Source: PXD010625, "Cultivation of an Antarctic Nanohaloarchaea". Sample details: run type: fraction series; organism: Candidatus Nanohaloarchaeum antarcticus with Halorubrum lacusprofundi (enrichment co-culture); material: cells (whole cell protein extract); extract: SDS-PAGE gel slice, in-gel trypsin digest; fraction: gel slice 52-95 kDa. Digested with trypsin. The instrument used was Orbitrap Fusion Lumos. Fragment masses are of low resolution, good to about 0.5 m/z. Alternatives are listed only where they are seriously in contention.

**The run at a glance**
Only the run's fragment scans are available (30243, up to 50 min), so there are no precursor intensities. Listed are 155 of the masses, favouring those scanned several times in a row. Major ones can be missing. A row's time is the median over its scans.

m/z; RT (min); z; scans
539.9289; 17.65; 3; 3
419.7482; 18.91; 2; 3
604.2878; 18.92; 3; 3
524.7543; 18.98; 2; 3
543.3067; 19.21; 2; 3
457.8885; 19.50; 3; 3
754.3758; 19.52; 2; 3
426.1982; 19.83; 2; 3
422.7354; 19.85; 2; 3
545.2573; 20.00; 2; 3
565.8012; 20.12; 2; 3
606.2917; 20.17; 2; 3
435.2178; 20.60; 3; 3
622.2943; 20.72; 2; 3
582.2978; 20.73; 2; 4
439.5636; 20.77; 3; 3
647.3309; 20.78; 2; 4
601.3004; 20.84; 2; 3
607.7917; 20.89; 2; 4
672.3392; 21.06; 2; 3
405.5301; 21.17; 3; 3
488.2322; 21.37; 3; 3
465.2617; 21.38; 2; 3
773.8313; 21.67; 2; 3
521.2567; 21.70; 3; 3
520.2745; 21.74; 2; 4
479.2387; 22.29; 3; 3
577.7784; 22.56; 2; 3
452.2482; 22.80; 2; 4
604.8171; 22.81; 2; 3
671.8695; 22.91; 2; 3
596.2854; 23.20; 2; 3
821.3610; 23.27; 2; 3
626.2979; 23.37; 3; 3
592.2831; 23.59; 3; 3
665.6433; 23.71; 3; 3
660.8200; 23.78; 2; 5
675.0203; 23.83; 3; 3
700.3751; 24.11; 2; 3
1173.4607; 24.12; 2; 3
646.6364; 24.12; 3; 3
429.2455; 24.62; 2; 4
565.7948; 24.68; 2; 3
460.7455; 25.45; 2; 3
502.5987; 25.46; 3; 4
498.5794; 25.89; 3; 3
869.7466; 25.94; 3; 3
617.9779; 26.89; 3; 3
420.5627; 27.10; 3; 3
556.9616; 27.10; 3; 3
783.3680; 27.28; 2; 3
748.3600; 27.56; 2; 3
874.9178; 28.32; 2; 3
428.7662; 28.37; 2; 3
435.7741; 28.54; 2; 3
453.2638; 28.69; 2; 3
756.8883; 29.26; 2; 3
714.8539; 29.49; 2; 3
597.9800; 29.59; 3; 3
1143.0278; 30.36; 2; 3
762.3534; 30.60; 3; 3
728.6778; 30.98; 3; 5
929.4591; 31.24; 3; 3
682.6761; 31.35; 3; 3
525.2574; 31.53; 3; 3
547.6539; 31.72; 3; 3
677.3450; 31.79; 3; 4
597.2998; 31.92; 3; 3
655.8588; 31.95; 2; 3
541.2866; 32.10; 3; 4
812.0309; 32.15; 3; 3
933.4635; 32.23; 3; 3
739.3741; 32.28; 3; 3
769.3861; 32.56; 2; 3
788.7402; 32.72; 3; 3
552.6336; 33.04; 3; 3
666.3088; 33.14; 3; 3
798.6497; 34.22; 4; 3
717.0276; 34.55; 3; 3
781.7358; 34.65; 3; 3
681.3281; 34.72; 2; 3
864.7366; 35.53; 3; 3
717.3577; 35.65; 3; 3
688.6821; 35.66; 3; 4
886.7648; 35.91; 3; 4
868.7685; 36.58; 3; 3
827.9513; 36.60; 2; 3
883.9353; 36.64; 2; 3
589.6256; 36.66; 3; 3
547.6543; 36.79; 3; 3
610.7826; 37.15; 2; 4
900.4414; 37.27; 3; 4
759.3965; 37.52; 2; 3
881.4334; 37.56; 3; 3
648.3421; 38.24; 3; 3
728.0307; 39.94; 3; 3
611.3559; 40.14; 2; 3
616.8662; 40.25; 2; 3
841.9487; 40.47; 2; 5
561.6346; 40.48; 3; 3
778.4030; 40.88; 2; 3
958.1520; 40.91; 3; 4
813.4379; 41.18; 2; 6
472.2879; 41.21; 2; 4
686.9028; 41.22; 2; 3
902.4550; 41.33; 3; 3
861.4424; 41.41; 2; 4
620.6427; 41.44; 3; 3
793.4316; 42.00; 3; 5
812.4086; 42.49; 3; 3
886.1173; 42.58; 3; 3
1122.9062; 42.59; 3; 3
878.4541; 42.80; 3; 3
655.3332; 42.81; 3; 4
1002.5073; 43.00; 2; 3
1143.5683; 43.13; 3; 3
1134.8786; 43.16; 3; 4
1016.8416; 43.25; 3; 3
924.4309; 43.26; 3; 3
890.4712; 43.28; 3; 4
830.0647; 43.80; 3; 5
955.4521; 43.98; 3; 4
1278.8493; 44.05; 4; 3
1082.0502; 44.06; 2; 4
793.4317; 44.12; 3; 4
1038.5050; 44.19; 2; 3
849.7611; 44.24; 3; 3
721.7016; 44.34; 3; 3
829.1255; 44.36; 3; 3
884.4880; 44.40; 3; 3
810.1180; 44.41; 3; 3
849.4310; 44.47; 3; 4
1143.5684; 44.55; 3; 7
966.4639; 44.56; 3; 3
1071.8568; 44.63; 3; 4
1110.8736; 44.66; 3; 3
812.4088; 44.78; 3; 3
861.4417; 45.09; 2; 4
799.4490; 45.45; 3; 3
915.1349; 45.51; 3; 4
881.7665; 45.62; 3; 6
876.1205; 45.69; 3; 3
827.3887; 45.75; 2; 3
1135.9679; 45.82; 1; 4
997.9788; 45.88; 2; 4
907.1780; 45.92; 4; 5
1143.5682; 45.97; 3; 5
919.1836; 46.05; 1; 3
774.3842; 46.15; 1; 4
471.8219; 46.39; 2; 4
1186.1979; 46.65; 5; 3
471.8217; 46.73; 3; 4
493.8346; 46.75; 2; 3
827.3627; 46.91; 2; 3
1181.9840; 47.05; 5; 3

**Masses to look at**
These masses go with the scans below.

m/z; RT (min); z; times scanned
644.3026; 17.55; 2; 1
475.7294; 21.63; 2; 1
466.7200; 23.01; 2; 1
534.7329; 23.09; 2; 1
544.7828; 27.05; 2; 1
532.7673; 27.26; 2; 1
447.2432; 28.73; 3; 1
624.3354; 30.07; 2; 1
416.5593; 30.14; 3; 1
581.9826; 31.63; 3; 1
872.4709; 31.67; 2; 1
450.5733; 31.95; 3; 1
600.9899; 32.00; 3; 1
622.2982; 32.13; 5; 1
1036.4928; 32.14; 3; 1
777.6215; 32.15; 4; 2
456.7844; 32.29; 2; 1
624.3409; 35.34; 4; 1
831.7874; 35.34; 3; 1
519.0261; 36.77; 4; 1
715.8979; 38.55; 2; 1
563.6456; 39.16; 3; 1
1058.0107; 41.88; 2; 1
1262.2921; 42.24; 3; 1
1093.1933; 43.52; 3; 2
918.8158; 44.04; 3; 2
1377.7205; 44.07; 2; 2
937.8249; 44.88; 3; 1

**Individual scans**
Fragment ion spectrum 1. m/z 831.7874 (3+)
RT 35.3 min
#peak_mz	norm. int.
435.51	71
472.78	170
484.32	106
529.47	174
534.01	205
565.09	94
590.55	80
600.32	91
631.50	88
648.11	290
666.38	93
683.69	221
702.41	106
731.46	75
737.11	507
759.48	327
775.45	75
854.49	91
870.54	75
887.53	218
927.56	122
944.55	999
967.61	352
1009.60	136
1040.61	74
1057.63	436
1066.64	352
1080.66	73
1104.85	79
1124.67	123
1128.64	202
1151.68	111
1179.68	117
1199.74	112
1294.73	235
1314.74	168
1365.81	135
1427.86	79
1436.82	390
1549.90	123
Proposed sequence: AVDPDRSLLVLDAAIGQGAKEQAR (99%)
Matched peaks: y9^2 = 472.78, b9^2 = 484.32, y10^2 = 529.47, b10^2 = 534.01, y11^2 = 565.09, b11^2 = 590.55, y12^2 = 600.32, y5 = 631.50, b12^2 = 648.11, y19^3 = 666.38, b13^2 = 683.69, y6 = 702.41, y21^3 = 737.11, y7 = 759.48, b8 = 854.49, y8-17 = 870.54, y8 = 887.53, y9-17 = 927.56, y9 = 944.55, b9 = 967.61, y10-17 = 1040.61, y10 = 1057.63, b10 = 1066.64, y21^2 = 1104.85, b22^2 = 1124.67, y11 = 1128.64, b11 = 1179.68, y12 = 1199.74, b12 = 1294.73, y13 = 1314.74, b13 = 1365.81, y14 = 1427.86, b14 = 1436.82, b15 = 1549.90

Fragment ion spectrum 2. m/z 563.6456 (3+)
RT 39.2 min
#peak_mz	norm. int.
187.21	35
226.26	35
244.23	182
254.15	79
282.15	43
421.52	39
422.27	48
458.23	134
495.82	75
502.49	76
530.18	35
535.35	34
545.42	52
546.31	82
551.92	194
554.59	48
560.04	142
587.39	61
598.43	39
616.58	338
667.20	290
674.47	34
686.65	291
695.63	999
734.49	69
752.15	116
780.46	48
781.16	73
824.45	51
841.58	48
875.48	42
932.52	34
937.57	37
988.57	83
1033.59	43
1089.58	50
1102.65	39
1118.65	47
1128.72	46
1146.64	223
Proposed sequence: EGIGTLDRLFETLPK (99%)
Matched peaks: b2 = 187.21, y2-18 = 226.26, y2 = 244.23, b3-18 = 282.15, b5 = 458.23, y8^2 = 502.49, b10^2 = 551.92, y9^2 = 560.04, y5 = 587.39, y10^2 or b11^2 = 616.58, y11^2 or b12^2 = 667.20, y12-18^2 = 686.65, y12^2 = 695.63, y6 = 734.49, y13^2 = 752.15, y14^2 = 780.46, b8-18 = 824.45, b9-18 = 937.57, b10 = 1102.65, y9 = 1118.65

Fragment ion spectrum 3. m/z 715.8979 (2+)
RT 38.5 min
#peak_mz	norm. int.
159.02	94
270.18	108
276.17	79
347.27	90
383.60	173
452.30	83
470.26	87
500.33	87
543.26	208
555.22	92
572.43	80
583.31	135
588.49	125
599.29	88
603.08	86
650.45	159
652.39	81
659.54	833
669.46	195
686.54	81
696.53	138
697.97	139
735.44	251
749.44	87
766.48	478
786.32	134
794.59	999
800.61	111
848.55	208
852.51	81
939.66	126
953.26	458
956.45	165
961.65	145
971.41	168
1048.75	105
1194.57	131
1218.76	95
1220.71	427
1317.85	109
Proposed sequence: LPGDSLIFQIAEK (99%)
Matched peaks: y2 = 276.17, y3 = 347.27, b5-18 = 452.30, b5 = 470.26, b6 = 583.31, y5 = 588.49, y12-18^2 = 650.45, y12^2 = 659.54, b7 = 696.53, y6 = 735.44, y7 = 848.55, y8 = 961.65, b9 = 971.41, y9 = 1048.75, y11 = 1220.71, y12 = 1317.85

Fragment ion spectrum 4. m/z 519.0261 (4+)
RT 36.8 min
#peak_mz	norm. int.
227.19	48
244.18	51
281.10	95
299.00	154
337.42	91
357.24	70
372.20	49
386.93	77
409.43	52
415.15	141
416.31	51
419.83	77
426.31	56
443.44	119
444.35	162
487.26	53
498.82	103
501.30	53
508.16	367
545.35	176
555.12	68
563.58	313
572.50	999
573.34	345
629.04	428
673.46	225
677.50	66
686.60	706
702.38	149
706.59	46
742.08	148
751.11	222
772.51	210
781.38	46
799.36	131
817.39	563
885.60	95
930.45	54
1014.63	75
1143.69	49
Proposed sequence: SRLSEEDIEEIVKEIQR (99%)
Matched peaks: b2-17 = 227.19, b2 = 244.18, y5^2 = 337.42, b3 = 357.24, y6^2 = 386.93, b7^2 = 409.43, y10^3 = 419.83, b4-18 = 426.31, y7^2 = 443.44, b4 = 444.35, y8-18^2 = 498.82, y12^3 = 501.30, y8^2 = 508.16, y4 = 545.35, y9-18^2 = 563.58, y9^2 = 572.50, y10^2 = 629.04, y5 = 673.46, y11-18^2 = 677.50, y11^2 = 686.60, b6 = 702.38, y12-18^2 = 742.08, y12^2 = 751.11, y6 = 772.51, b7-18 = 799.36, b7 = 817.39, y7 = 885.60, b8 = 930.45, y8 = 1014.63, y9 = 1143.69

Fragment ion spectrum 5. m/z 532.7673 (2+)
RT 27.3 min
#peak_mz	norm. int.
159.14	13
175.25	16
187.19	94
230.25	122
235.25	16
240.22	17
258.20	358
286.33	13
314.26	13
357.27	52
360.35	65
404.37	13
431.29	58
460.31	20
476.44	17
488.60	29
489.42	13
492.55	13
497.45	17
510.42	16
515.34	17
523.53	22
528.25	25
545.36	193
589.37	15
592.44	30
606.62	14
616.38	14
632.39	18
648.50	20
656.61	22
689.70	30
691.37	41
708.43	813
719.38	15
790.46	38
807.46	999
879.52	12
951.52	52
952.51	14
Proposed sequence: AWVYNAGQR (99%)
Matched peaks: a2 = 230.25, b2 = 258.20, b3 = 357.27, y3 = 360.35, y4 = 431.29, y5-17 = 528.25, y5 = 545.36, y6-17 = 691.37, y6 = 708.43, y7-17 = 790.46, y7 = 807.46

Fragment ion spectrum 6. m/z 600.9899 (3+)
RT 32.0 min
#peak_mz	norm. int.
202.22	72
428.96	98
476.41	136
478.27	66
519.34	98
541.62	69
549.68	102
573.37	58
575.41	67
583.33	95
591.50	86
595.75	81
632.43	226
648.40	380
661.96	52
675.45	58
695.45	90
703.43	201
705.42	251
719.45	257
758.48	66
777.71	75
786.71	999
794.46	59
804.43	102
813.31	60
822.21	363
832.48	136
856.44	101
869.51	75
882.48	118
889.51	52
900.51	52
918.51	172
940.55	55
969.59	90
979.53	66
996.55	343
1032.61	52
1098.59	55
Proposed sequence: [Carbamidomethyl]-TAGNLRDALEAGVTTVR (80%) / other (20%)
Matched peaks: a2 = 202.22, b8^2 = 428.96, y4 or b9-18^2 = 476.41, b10^2 = 549.68, y5 = 575.41, y6 = 632.43, y7 = 703.43, y15^2 = 786.71, y16^2 = 822.21, y8 = 832.48, b8 = 856.44, b9 = 969.59, b10 = 1098.59

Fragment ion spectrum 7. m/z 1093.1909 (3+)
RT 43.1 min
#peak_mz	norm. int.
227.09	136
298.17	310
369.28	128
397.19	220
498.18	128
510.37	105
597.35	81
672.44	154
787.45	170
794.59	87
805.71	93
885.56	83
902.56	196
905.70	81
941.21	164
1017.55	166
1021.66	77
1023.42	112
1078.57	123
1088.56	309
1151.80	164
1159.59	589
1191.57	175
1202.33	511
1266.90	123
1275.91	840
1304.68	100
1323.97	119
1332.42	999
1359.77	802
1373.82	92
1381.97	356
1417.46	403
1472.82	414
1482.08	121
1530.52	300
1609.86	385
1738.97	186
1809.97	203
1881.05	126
Proposed sequence: SMPEAVLFTEEYAAEHLSIAADDDEALLAR (99%)
Matched peaks: b3-18 = 298.17, b5-18 = 498.18, b6-18 = 597.35, y6 = 672.44, y7 = 787.45, y15^2 = 805.71, y8-17 = 885.56, y8 = 902.56, y17^2 = 905.70, y18^2 = 941.21, y9 = 1017.55, y10 = 1088.56, y21^2 = 1151.80, y11 = 1159.59, y22^2 = 1202.33, y23-18^2 = 1266.90, y23^2 = 1275.91, y24^2 = 1332.42, y13 = 1359.77, y25^2 = 1381.97, y26^2 = 1417.46, y14 = 1472.82, y27^2 = 1482.08, y28^2 = 1530.52, y15 = 1609.86, y16 = 1738.97, y17 = 1809.97, y18 = 1881.05

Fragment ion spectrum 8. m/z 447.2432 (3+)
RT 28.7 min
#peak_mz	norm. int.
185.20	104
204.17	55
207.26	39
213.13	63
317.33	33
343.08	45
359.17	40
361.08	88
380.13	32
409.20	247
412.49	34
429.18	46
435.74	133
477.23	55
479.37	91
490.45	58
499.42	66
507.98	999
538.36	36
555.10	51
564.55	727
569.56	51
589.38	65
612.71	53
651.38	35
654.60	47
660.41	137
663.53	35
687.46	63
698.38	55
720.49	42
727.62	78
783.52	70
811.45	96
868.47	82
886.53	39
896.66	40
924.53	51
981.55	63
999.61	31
Proposed sequence: DPLGNRPLC[Carbamidomethyl]LGK (99%)
Matched peaks: a2 = 185.20, y2 = 204.17, b2 = 213.13, y3 = 317.33, y11^3 = 409.20, y4 = 477.23, y8^2 = 479.37, y9^2 = 507.98, y10^2 = 564.55, y6 = 687.46

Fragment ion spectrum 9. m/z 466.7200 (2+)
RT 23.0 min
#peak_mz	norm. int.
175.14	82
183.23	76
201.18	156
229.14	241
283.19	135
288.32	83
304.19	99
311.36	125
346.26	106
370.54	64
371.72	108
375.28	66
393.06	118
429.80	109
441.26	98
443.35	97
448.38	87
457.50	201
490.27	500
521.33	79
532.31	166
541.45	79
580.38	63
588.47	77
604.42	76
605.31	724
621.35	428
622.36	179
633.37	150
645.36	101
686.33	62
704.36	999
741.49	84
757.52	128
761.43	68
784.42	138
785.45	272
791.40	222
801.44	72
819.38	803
Proposed sequence: LDVDGEER (95%)
Matched peaks: y1 = 175.14, a2 = 201.18, b2 = 229.14, y2 = 304.19, b4 = 443.35, y4 = 490.27, y5 = 605.31, y6-18 = 686.33, y6 = 704.36, y7-18 = 801.44, y7 = 819.38

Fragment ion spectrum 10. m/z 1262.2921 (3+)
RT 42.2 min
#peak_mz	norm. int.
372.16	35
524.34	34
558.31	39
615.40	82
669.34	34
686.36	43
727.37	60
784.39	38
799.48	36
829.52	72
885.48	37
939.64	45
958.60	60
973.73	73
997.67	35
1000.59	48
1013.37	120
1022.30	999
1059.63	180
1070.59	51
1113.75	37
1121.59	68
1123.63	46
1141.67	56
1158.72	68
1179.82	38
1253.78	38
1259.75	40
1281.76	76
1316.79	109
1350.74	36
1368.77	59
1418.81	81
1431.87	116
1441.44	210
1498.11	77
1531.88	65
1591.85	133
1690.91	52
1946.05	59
Proposed sequence: GLLTDTGLDALAWTDPTPPGTVC[Carbamidomethyl]DGTVTETLGGGAVVR with an M+1 precursor (90%)
Matched peaks: y6 = 558.31, y7 = 615.40, y9 = 829.52, b10-18 = 939.64, y10 = 958.60, y20^2 = 973.73, y21-18^2 or y21-17^2 = 1013.37, y21^2 = 1022.30, y11 = 1059.63, b11 = 1070.59, a12 = 1113.75, b12-18 = 1123.63, y12 = 1158.72, y13 = 1259.75, y14 = 1316.79, y15 = 1431.87, y29-17^2 = 1441.44, y16 = 1591.85, y17 = 1690.91, y20 = 1946.05

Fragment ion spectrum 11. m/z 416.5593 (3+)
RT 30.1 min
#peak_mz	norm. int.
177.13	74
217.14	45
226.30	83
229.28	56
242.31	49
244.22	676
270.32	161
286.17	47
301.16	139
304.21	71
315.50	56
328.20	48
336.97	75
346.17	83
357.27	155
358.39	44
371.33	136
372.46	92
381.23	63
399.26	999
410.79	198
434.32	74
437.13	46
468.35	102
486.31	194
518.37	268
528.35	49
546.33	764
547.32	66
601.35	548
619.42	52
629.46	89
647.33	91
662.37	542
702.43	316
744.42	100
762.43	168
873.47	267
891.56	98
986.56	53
Proposed sequence: RIEFTDELPK (99%)
Matched peaks: a2 = 242.31, y2 = 244.22, b2 = 270.32, y5^2 = 301.16, y3 = 357.27, y3 13C = 358.39, a3 = 371.33, b3-18 = 381.23, b3 = 399.26, precursor-18^3 = 410.79, y4-18 = 468.35, y4 = 486.31, a4 = 518.37, b4-18 = 528.35, b4 or y9^2 = 546.33, y5 = 601.35, b5-18 = 629.46, b5 = 647.33, y6 = 702.43, b6-18 = 744.42, b6 = 762.43, b7-18 = 873.47, b7 = 891.56, b8-18 = 986.56

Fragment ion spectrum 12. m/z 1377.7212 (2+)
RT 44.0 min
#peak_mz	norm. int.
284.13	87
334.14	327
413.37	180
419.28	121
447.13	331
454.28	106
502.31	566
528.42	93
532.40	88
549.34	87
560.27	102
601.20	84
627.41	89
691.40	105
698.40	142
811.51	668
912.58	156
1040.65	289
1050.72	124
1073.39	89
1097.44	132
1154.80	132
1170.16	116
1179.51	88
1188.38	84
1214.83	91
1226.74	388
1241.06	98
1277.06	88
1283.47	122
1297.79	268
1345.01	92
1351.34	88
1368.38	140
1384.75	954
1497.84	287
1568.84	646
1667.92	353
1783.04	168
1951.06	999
Proposed sequence: FDALLPFPADVAISAGEGATPLVPTER (99%)
Matched peaks: b3 = 334.14, a4 = 419.28, b4 = 447.13, y4 = 502.31, a5 = 532.40, b5 = 560.27, y5 = 601.20, y7 = 811.51, y8 = 912.58, y10 = 1040.65, y23^2 = 1154.80, y12 = 1226.74, y13 = 1297.79, y14 = 1384.75, y15 = 1497.84, y16 = 1568.84, y17 = 1667.92, y18 = 1783.04, y20 = 1951.06

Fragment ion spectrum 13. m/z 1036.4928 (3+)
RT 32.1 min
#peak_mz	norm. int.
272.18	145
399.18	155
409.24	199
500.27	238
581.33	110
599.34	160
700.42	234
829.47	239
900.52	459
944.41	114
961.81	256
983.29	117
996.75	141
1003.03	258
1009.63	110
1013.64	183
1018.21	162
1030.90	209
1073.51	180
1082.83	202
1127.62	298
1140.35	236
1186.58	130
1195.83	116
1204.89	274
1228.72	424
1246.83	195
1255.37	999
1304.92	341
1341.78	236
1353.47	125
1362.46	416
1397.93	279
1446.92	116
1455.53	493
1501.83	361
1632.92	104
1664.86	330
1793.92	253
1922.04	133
Proposed sequence: TPDGDVTEEEIKQ[Deamidated]YC[Carbamidomethyl]LTNLAEYKHPR (95%)
Matched peaks: y2 = 272.18, y3 = 409.24, y5 = 700.42, y6 = 829.47, y7 = 900.52, b9 = 944.41, y15^2 = 961.81, y25^3 = 1003.03, y8 = 1013.64, y16^2 = 1018.21, precursor-18^3 = 1030.90, b10 = 1073.51, y17^2 = 1082.83, y9 = 1127.62, b20^2 = 1140.35, b11 = 1186.58, b21-18^2 = 1195.83, b21^2 = 1204.89, y10 = 1228.72, y11 = 1341.78, y23^2 = 1397.93, y24^2 = 1455.53, y12 = 1501.83, y13 = 1664.86, y14 = 1793.92, y15 = 1922.04

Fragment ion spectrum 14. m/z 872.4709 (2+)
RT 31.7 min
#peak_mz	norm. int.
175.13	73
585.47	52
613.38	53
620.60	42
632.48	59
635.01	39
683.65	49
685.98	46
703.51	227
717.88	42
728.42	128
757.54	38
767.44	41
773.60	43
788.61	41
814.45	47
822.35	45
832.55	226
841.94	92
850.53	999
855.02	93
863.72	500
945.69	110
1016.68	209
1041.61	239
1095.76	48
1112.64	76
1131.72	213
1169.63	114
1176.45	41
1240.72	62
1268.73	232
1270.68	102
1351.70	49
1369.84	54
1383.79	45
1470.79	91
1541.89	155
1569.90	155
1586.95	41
Proposed sequence: TAGNLRDALEAGVTTVR (99%)
Matched peaks: y1 = 175.13, a6 = 585.47, b6 = 613.38, y6 = 632.48, b13^2 = 635.01, y7 = 703.51, b7 = 728.42, y8-18 = 814.45, y8 = 832.55, precursor-18^2 = 863.72, y9 = 945.69, y10 = 1016.68, b10 = 1041.61, b11-17 = 1095.76, b11 = 1112.64, y11 = 1131.72, b12 = 1169.63, a13 = 1240.72, b13 = 1268.73, y12-17 = 1270.68, b14-18 = 1351.70, b14 = 1369.84, y13-17 = 1383.79, b15 = 1470.79, a16 = 1541.89, b16 = 1569.90

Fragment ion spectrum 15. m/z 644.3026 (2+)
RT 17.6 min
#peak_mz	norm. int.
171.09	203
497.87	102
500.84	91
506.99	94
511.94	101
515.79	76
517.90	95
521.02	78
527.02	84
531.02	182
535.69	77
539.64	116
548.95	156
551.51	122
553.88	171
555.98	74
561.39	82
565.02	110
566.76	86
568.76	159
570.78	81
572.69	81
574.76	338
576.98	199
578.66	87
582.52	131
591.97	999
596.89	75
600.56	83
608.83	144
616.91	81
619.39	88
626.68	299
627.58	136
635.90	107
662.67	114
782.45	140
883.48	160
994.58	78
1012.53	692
Proposed sequence: no peptide assigned

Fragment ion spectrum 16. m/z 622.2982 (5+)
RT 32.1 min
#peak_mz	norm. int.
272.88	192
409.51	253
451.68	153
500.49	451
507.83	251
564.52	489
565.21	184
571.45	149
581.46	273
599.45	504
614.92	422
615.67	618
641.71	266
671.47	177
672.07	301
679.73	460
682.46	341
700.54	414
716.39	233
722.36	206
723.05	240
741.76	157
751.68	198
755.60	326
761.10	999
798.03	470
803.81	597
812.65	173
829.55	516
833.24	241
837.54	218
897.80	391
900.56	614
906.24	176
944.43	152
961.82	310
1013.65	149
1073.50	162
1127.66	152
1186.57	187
Same neutral mass as scan 13, at another charge and at about the same time. Shared peaks include scan 13's b11, y3, y5, y6, y7, y8, y9 and y15^2.
Proposed sequence: TPDGDVTEEEIKQ[Deamidated]YC[Carbamidomethyl]LTNLAEYKHPR (85%) / TPDGDVTEEEIKQYC[Carbamidomethyl]LTN[Deamidated]LAEYKHPR (10%)
Positional isomers that this scan does not fully resolve.
Matched peaks for the first candidate: y3 = 409.51, y9^2 = 564.52, y10^2 = 614.92, y15^3 = 641.71, y11^2 = 671.47, y5-18 = 682.46, y5 = 700.54, b13^2 or y17^3 = 722.36, y12^2 = 751.68, b14^2 = 803.81, y6-17 = 812.65, y6 = 829.55, y13^2 = 833.24, y14^2 = 897.80, y7 = 900.56, b9 = 944.43, y15^2 = 961.82, y8 = 1013.65, b10 = 1073.50, y9 = 1127.66, b11 = 1186.57

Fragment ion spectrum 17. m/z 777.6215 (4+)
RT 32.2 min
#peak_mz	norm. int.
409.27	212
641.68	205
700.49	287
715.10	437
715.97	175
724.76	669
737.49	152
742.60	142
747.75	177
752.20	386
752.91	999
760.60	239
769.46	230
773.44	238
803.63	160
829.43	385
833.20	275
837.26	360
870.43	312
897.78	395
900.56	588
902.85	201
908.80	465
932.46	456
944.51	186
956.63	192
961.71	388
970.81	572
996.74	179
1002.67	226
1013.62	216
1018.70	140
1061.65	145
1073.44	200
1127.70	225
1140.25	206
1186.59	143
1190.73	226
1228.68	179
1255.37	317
The same neutral mass as scan 13, at another charge and at about the same time. A modification may sit on another residue here, which would move the fragments between the two sites. The peaks in common include scan 13's b11, b20^2, y3, y5, y6, y7, y8 and y15^2.
Proposed sequence: TPDGDVTEEEIKQYC[Carbamidomethyl]LTN[Deamidated]LAEYKHPR (65%) / TPDGDVTEEEIKQ[Deamidated]YC[Carbamidomethyl]LTNLAEYKHPR (30%)
Positional isomers that this scan does not fully resolve.
Matched peaks for the first candidate: y3 = 409.27, y15^3 = 641.68, y5 = 700.49, y12^2 = 752.20, precursor-18^4 = 773.44, b14^2 = 803.63, y6 = 829.43, y14^2 = 897.78, y7 = 900.56, y23^3 = 932.46, b9 = 944.51, y15^2 = 961.71, y24^3 = 970.81, y8 = 1013.62, b10 = 1073.44, b20^2 = 1140.25, b11 = 1186.59

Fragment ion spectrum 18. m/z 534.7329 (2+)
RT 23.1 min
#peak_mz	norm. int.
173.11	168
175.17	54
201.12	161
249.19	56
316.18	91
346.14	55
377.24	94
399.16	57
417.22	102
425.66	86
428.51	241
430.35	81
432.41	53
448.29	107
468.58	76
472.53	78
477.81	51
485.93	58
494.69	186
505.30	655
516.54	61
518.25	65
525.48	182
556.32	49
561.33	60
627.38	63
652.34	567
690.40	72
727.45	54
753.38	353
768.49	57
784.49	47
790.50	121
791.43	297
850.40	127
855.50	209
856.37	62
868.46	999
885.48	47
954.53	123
Proposed sequence: AEDTFGASDR (99%)
Matched peaks: a2 = 173.11, y1 = 175.17, b2 = 201.12, b3 = 316.18, y3 = 377.24, b4-18 = 399.16, b4 = 417.22, y4-18 = 430.35, y4 = 448.29, y5 = 505.30, y6 = 652.34, y7 = 753.38, y8-18 = 850.40, y8 = 868.46

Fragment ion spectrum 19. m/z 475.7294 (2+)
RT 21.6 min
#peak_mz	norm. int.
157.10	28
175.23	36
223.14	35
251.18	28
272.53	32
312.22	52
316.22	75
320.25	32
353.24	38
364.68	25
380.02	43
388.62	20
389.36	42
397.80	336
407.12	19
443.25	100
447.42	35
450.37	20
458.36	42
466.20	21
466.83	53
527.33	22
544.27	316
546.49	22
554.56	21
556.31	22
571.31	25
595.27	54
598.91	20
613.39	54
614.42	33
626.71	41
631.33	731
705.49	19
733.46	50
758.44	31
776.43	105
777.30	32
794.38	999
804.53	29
Proposed sequence: GVYSTMHR (99%)
Matched peaks: y1 = 175.23, y2 = 312.22, y5^2 = 316.22, b3 = 320.25, y6^2 = 397.80, y3 = 443.25, y7^2 = 447.42, precursor-18^2 = 466.83, y4-17 = 527.33, y4 = 544.27, y5-18 = 613.39, y5 = 631.33, b7-18 = 758.44, b7 or y6-18 = 776.43, y6 = 794.38

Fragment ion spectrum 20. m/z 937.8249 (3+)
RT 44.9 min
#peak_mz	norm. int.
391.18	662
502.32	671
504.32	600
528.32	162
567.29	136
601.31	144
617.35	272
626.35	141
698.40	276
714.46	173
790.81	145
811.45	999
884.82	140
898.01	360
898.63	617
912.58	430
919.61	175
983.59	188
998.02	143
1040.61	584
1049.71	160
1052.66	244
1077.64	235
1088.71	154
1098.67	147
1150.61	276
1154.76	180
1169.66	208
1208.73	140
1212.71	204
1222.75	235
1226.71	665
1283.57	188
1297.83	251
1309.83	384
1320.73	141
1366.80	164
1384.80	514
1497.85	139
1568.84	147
Compared with scan 12, this peptide measures about 57.03 Da heavier. Shared peaks include that scan's y8, y10, y12, y13, y14, y15, y16 and y23^2. Shifted by that mass: scan 12's b3 to 391.18, b4 to 504.32, b5 to 617.35.
Proposed sequence: [Carbamidomethyl]-FDALLPFPADVAISAGEGATPLVPTER (65%) / FD[Carbamidomethyl]ALLPFPADVAISAGEGATPLVPTER (10%) / other (25%)
Positional isomers that this scan does not fully resolve.
Matched peaks for the first candidate: b3 = 391.18, y4 = 502.32, b4 = 504.32, y5 = 601.31, b5 = 617.35, y6 or b6 = 714.46, y7 = 811.45, y8 = 912.58, y9 = 983.59, y10 = 1040.61, y21^2 or b21^2 = 1049.71, y23^2 = 1154.76, y11 = 1169.66, y12-18 = 1208.73, y12 = 1226.71, y13 = 1297.83, y14 = 1384.80, y15 = 1497.85, y16 = 1568.84

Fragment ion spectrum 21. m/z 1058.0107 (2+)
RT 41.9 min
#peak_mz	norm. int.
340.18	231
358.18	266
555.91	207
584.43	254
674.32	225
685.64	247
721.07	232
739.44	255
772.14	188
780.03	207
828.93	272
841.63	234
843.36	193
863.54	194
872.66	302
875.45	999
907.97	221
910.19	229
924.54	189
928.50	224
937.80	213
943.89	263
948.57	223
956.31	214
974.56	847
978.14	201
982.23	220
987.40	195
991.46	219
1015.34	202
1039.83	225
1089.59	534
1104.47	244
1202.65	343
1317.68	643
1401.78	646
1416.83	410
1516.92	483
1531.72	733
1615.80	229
Proposed sequence: ELDLLDVDLDVPEDDFPR (90%)
Matched peaks: b3-18 = 340.18, b3 = 358.18, b5 = 584.43, y7 = 875.45, y8 = 974.56, y9 = 1089.59, y10 = 1202.65, y11 = 1317.68, y12 = 1416.83, y13 = 1531.72

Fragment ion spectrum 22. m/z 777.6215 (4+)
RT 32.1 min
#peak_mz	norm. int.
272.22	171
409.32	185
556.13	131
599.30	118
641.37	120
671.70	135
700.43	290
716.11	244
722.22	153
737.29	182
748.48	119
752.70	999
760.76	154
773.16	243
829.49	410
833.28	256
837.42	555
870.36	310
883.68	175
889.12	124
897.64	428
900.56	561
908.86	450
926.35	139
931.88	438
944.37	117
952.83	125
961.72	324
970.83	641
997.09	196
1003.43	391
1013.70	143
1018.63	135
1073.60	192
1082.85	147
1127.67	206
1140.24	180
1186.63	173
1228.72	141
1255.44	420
Same neutral mass as scan 13, in a different charge state and at about the same time. The peaks in common include that scan's y5, y6, y7, y8, y9, y10, y15^2 and y17^2.
Proposed sequence: TPDGDVTEEEIKQ[Deamidated]YC[Carbamidomethyl]LTNLAEYKHPR (55%) / TPDGDVTEEEIKQYC[Carbamidomethyl]LTN[Deamidated]LAEYKHPR (40%)
Positional isomers that this scan does not fully resolve.
Matched peaks for the first candidate: y2 = 272.22, y3 = 409.32, y15^3 = 641.37, y11^2 = 671.70, y5 = 700.43, y17^3 or b13^2 = 722.22, precursor-18^4 = 773.16, y6 = 829.49, y13^2 = 833.28, y14^2 = 897.64, y7 = 900.56, b9-18 or y23-18^3 = 926.35, b9 = 944.37, y15^2 = 961.72, y24^3 = 970.83, y8 = 1013.70, b10 or y17-18^2 = 1073.60, y17^2 = 1082.85, y9 = 1127.67, b20^2 = 1140.24, b11 = 1186.63, y10 = 1228.72

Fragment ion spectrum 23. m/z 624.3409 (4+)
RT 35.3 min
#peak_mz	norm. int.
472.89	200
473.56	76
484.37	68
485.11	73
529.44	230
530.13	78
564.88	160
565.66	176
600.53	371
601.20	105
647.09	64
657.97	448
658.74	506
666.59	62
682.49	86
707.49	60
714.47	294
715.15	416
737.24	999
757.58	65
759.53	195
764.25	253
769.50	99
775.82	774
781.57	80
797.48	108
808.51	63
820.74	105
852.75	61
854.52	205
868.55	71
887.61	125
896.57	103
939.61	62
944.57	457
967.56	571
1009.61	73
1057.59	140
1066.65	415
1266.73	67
Proposed sequence: AVDPDRSLLVLDAAIGQGAKEQAR with an M+1 precursor (99%)
Matched peaks: y9^2 = 472.89, b9^2 = 484.37, y10^2 = 529.44, y11^2 = 564.88, y12^2 = 600.53, y13^2 = 657.97, b21^3 = 707.49, y14^2 = 714.47, y21^3 = 737.24, y7 = 759.53, y15^2 = 764.25, y23^3 = 808.51, y16^2 = 820.74, b8 = 854.52, y8 = 887.61, b18^2 = 896.57, a9 = 939.61, y9 = 944.57, b9 = 967.56, y10 = 1057.59, b10 = 1066.65

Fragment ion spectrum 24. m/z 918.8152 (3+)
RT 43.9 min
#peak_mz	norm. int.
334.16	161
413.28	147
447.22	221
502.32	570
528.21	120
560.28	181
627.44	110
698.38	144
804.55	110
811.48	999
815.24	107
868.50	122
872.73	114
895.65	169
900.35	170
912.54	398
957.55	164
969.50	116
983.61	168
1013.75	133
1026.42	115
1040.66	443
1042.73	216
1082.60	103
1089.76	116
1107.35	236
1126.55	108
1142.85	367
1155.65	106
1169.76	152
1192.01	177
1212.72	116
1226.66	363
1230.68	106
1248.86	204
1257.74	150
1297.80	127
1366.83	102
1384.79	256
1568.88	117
Same neutral mass as scan 12, in a different charge state and at about the same time. The peaks in common include scan 12's y4, y7, y8, y10, y12, y13, y14 and y16.
Proposed sequence: FDALLPFPADVAISAGEGATPLVPTER (99%)
Matched peaks: b3 = 334.16, b4 = 447.22, y4 = 502.32, b5 = 560.28, b7 = 804.55, y7 = 811.48, y8 = 912.54, y9 = 983.61, y10 = 1040.66, y11 = 1169.76, y12 = 1226.66, b12 = 1257.74, y13 = 1297.80, y14 = 1384.79, y16 = 1568.88

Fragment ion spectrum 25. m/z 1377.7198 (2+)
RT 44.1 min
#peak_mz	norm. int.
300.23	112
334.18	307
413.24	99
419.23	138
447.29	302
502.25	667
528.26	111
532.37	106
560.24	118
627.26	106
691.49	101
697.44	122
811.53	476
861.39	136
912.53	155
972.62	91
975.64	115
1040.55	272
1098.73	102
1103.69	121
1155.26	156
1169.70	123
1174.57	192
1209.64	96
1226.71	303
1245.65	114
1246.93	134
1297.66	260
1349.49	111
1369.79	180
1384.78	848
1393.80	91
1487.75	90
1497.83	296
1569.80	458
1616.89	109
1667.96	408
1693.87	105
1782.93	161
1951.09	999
The same neutral mass as scan 24, in a different charge state and at about the same time. Shared peaks include scan 24's y4, y7, y8, y10, y11, y12, y13 and y14.
Proposed sequence: FDALLPFPADVAISAGEGATPLVPTER (99%)
Matched peaks: b3 = 334.18, a4 = 419.23, b4 = 447.29, y4 = 502.25, a5 = 532.37, b5 = 560.24, y6-17 = 697.44, y7 = 811.53, y8 = 912.53, b9 = 972.62, y10 = 1040.55, y11 = 1169.70, y12-17 = 1209.64, y12 = 1226.71, y25^2 = 1246.93, y13 = 1297.66, y14 = 1384.78, y15 = 1497.83, y17 = 1667.96, y18 = 1782.93, y20 = 1951.09

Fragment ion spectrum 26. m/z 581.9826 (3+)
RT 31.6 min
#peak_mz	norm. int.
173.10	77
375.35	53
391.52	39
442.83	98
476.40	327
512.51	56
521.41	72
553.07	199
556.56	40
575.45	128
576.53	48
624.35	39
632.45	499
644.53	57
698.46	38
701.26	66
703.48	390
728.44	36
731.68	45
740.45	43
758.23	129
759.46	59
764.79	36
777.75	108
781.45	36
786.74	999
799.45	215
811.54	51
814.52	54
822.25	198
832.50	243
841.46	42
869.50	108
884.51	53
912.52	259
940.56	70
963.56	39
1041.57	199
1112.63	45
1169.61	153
The same neutral mass as scan 14, in a different charge state and at about the same time. Shared peaks include that scan's b7, b10, b11, b12, y6, y7 and y8.
Proposed sequence: TAGNLRDALEAGVTTVR (99%)
Matched peaks: b2 = 173.10, y3 = 375.35, y4 = 476.40, b10^2 = 521.41, y5 = 575.45, y5 13C = 576.53, y6 = 632.45, y12^2 = 644.53, y7 = 703.48, b7 = 728.44, y14^2 = 758.23, y15-18^2 = 777.75, b8-18 = 781.45, y15^2 = 786.74, b8 = 799.45, y8-18 = 814.52, y16^2 = 822.25, y8 = 832.50, b9 = 912.52, b10 = 1041.57, b11 = 1112.63, b12 = 1169.61

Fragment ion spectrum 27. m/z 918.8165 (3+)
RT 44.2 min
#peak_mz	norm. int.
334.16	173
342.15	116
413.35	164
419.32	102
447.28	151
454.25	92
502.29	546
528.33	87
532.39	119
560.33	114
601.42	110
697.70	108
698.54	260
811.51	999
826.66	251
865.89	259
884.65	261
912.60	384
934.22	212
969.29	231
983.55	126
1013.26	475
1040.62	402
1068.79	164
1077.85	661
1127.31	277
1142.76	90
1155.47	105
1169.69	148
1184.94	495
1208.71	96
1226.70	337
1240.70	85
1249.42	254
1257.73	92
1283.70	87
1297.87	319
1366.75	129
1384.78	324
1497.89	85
Same neutral mass as scan 12, in a different charge state and at about the same time. The peaks in common include scan 12's y5, y7, y8, y10, y12, y13, y14 and y15.
Proposed sequence: FDALLPFPADVAISAGEGATPLVPTER (99%)
Matched peaks: b3 = 334.16, a4 = 419.32, b4 = 447.28, y4 = 502.29, a5 = 532.39, b5 = 560.33, y5 = 601.42, y7 = 811.51, y8 = 912.60, y9 = 983.55, y10 = 1040.62, b22-18^2 = 1068.79, b22^2 = 1077.85, b23^2 = 1127.31, y11 = 1169.69, y12-18 = 1208.71, y12 = 1226.70, b12-17 = 1240.70, b12 = 1257.73, y13 = 1297.87, y14-18 = 1366.75, y14 = 1384.78, y15 = 1497.89

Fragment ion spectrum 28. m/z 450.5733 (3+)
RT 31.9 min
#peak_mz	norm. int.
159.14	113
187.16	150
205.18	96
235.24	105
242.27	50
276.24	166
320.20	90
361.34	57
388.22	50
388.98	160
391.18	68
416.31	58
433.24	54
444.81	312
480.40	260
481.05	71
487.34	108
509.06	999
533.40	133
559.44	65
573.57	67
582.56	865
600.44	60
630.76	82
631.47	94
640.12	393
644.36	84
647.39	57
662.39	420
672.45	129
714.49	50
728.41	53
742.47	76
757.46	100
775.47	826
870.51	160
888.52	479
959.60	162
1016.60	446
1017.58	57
Proposed sequence: ADFGALLERTEK (99%)
Matched peaks: a2 = 159.14, b2 = 187.16, y2 = 276.24, y6^2 = 388.22, b4 = 391.18, y8^2 = 480.40, b9^2 = 487.34, y9^2 = 509.06, y4 = 533.40, y10-18^2 = 573.57, y10^2 = 582.56, y11^2 = 640.12, y5-18 = 644.36, y5 = 662.39, y6-18 = 757.46, y6 = 775.47, y7-18 = 870.51, y7 = 888.52, y8 = 959.60, y9 = 1016.60, y9 13C = 1017.58

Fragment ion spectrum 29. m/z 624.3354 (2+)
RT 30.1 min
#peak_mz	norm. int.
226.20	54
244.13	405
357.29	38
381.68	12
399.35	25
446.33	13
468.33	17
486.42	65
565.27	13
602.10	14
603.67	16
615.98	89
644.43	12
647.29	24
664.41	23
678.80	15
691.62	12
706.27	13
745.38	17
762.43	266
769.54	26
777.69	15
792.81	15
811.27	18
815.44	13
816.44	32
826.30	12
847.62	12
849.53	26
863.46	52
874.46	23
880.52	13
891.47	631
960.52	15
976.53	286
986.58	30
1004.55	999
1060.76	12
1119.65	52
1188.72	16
Same neutral mass as scan 11, in a different charge state and at about the same time. The peaks in common include scan 11's b3, b5, b6, b7, y2, y3 and y4.
Proposed sequence: RIEFTDELPK (99%)
Matched peaks: y2-18 = 226.20, y2 = 244.13, y3 = 357.29, b3 = 399.35, y4 = 486.42, b5 = 647.29, b6 = 762.43, y7 = 849.53, a7 = 863.46, b7-17 = 874.46, b7 = 891.47, a8 = 976.53, b8-18 = 986.58, b8 = 1004.55

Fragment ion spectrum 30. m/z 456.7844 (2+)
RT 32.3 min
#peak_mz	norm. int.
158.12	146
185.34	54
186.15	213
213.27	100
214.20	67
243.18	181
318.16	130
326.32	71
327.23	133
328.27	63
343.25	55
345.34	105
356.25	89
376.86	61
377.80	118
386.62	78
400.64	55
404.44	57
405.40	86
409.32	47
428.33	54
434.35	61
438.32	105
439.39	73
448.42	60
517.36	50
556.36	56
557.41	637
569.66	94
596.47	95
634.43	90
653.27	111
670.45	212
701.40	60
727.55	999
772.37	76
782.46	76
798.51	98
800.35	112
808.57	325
Proposed sequence: NAGLVILGR (99%)
Matched peaks: a2 or y1-17 = 158.12, b2 = 186.15, b3 = 243.18, y3-18 = 327.23, y3 = 345.34, b4 = 356.25, b5-17 = 438.32, y5 = 557.41, y6 = 670.45, y7 = 727.55, y8 = 798.51

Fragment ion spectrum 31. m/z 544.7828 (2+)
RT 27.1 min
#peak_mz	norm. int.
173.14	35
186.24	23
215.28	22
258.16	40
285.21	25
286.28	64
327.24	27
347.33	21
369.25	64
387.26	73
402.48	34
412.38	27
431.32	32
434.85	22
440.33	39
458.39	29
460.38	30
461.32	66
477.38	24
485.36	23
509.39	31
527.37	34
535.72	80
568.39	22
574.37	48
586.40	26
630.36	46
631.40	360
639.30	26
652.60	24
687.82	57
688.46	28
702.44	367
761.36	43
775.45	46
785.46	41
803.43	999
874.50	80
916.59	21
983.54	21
Proposed sequence: DGITGEEIVR (55%) / other (45%)
Matched peaks: b2 = 173.14, a3 = 258.16, b3 = 286.28, y6 = 702.44, y7-18 = 785.46, y7 = 803.43, y8 = 916.59

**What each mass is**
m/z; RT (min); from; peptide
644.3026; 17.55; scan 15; unknown
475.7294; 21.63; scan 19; GVYSTMHR
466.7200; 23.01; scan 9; LDVDGEER
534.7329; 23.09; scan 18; AEDTFGASDR
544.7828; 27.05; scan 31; DGITGEEIVR (uncertain)
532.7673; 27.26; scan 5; AWVYNAGQR
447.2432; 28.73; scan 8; DPLGNRPLC[Carbamidomethyl]LGK
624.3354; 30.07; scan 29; RIEFTDELPK
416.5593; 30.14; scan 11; RIEFTDELPK
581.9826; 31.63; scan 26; TAGNLRDALEAGVTTVR
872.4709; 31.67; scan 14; TAGNLRDALEAGVTTVR
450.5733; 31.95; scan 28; ADFGALLERTEK
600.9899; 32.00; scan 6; [Carbamidomethyl]-TAGNLRDALEAGVTTVR (uncertain)
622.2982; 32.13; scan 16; TPDGDVTEEEIKQ[Deamidated]YC[Carbamidomethyl]LTNLAEYKHPR (site uncertain)
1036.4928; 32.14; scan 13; TPDGDVTEEEIKQ[Deamidated]YC[Carbamidomethyl]LTNLAEYKHPR
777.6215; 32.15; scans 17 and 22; TPDGDVTEEEIKQYC[Carbamidomethyl]LTN[Deamidated]LAEYKHPR (site uncertain)
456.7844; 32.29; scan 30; NAGLVILGR
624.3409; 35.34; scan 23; AVDPDRSLLVLDAAIGQGAKEQAR with an M+1 precursor
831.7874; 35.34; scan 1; AVDPDRSLLVLDAAIGQGAKEQAR
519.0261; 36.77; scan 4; SRLSEEDIEEIVKEIQR
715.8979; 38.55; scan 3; LPGDSLIFQIAEK
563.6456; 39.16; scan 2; EGIGTLDRLFETLPK
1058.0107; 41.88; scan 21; ELDLLDVDLDVPEDDFPR
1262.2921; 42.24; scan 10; GLLTDTGLDALAWTDPTPPGTVC[Carbamidomethyl]DGTVTETLGGGAVVR with an M+1 precursor
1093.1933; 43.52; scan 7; SMPEAVLFTEEYAAEHLSIAADDDEALLAR
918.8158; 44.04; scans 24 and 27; FDALLPFPADVAISAGEGATPLVPTER
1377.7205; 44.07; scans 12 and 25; FDALLPFPADVAISAGEGATPLVPTER
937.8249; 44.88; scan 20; [Carbamidomethyl]-FDALLPFPADVAISAGEGATPLVPTER (uncertain)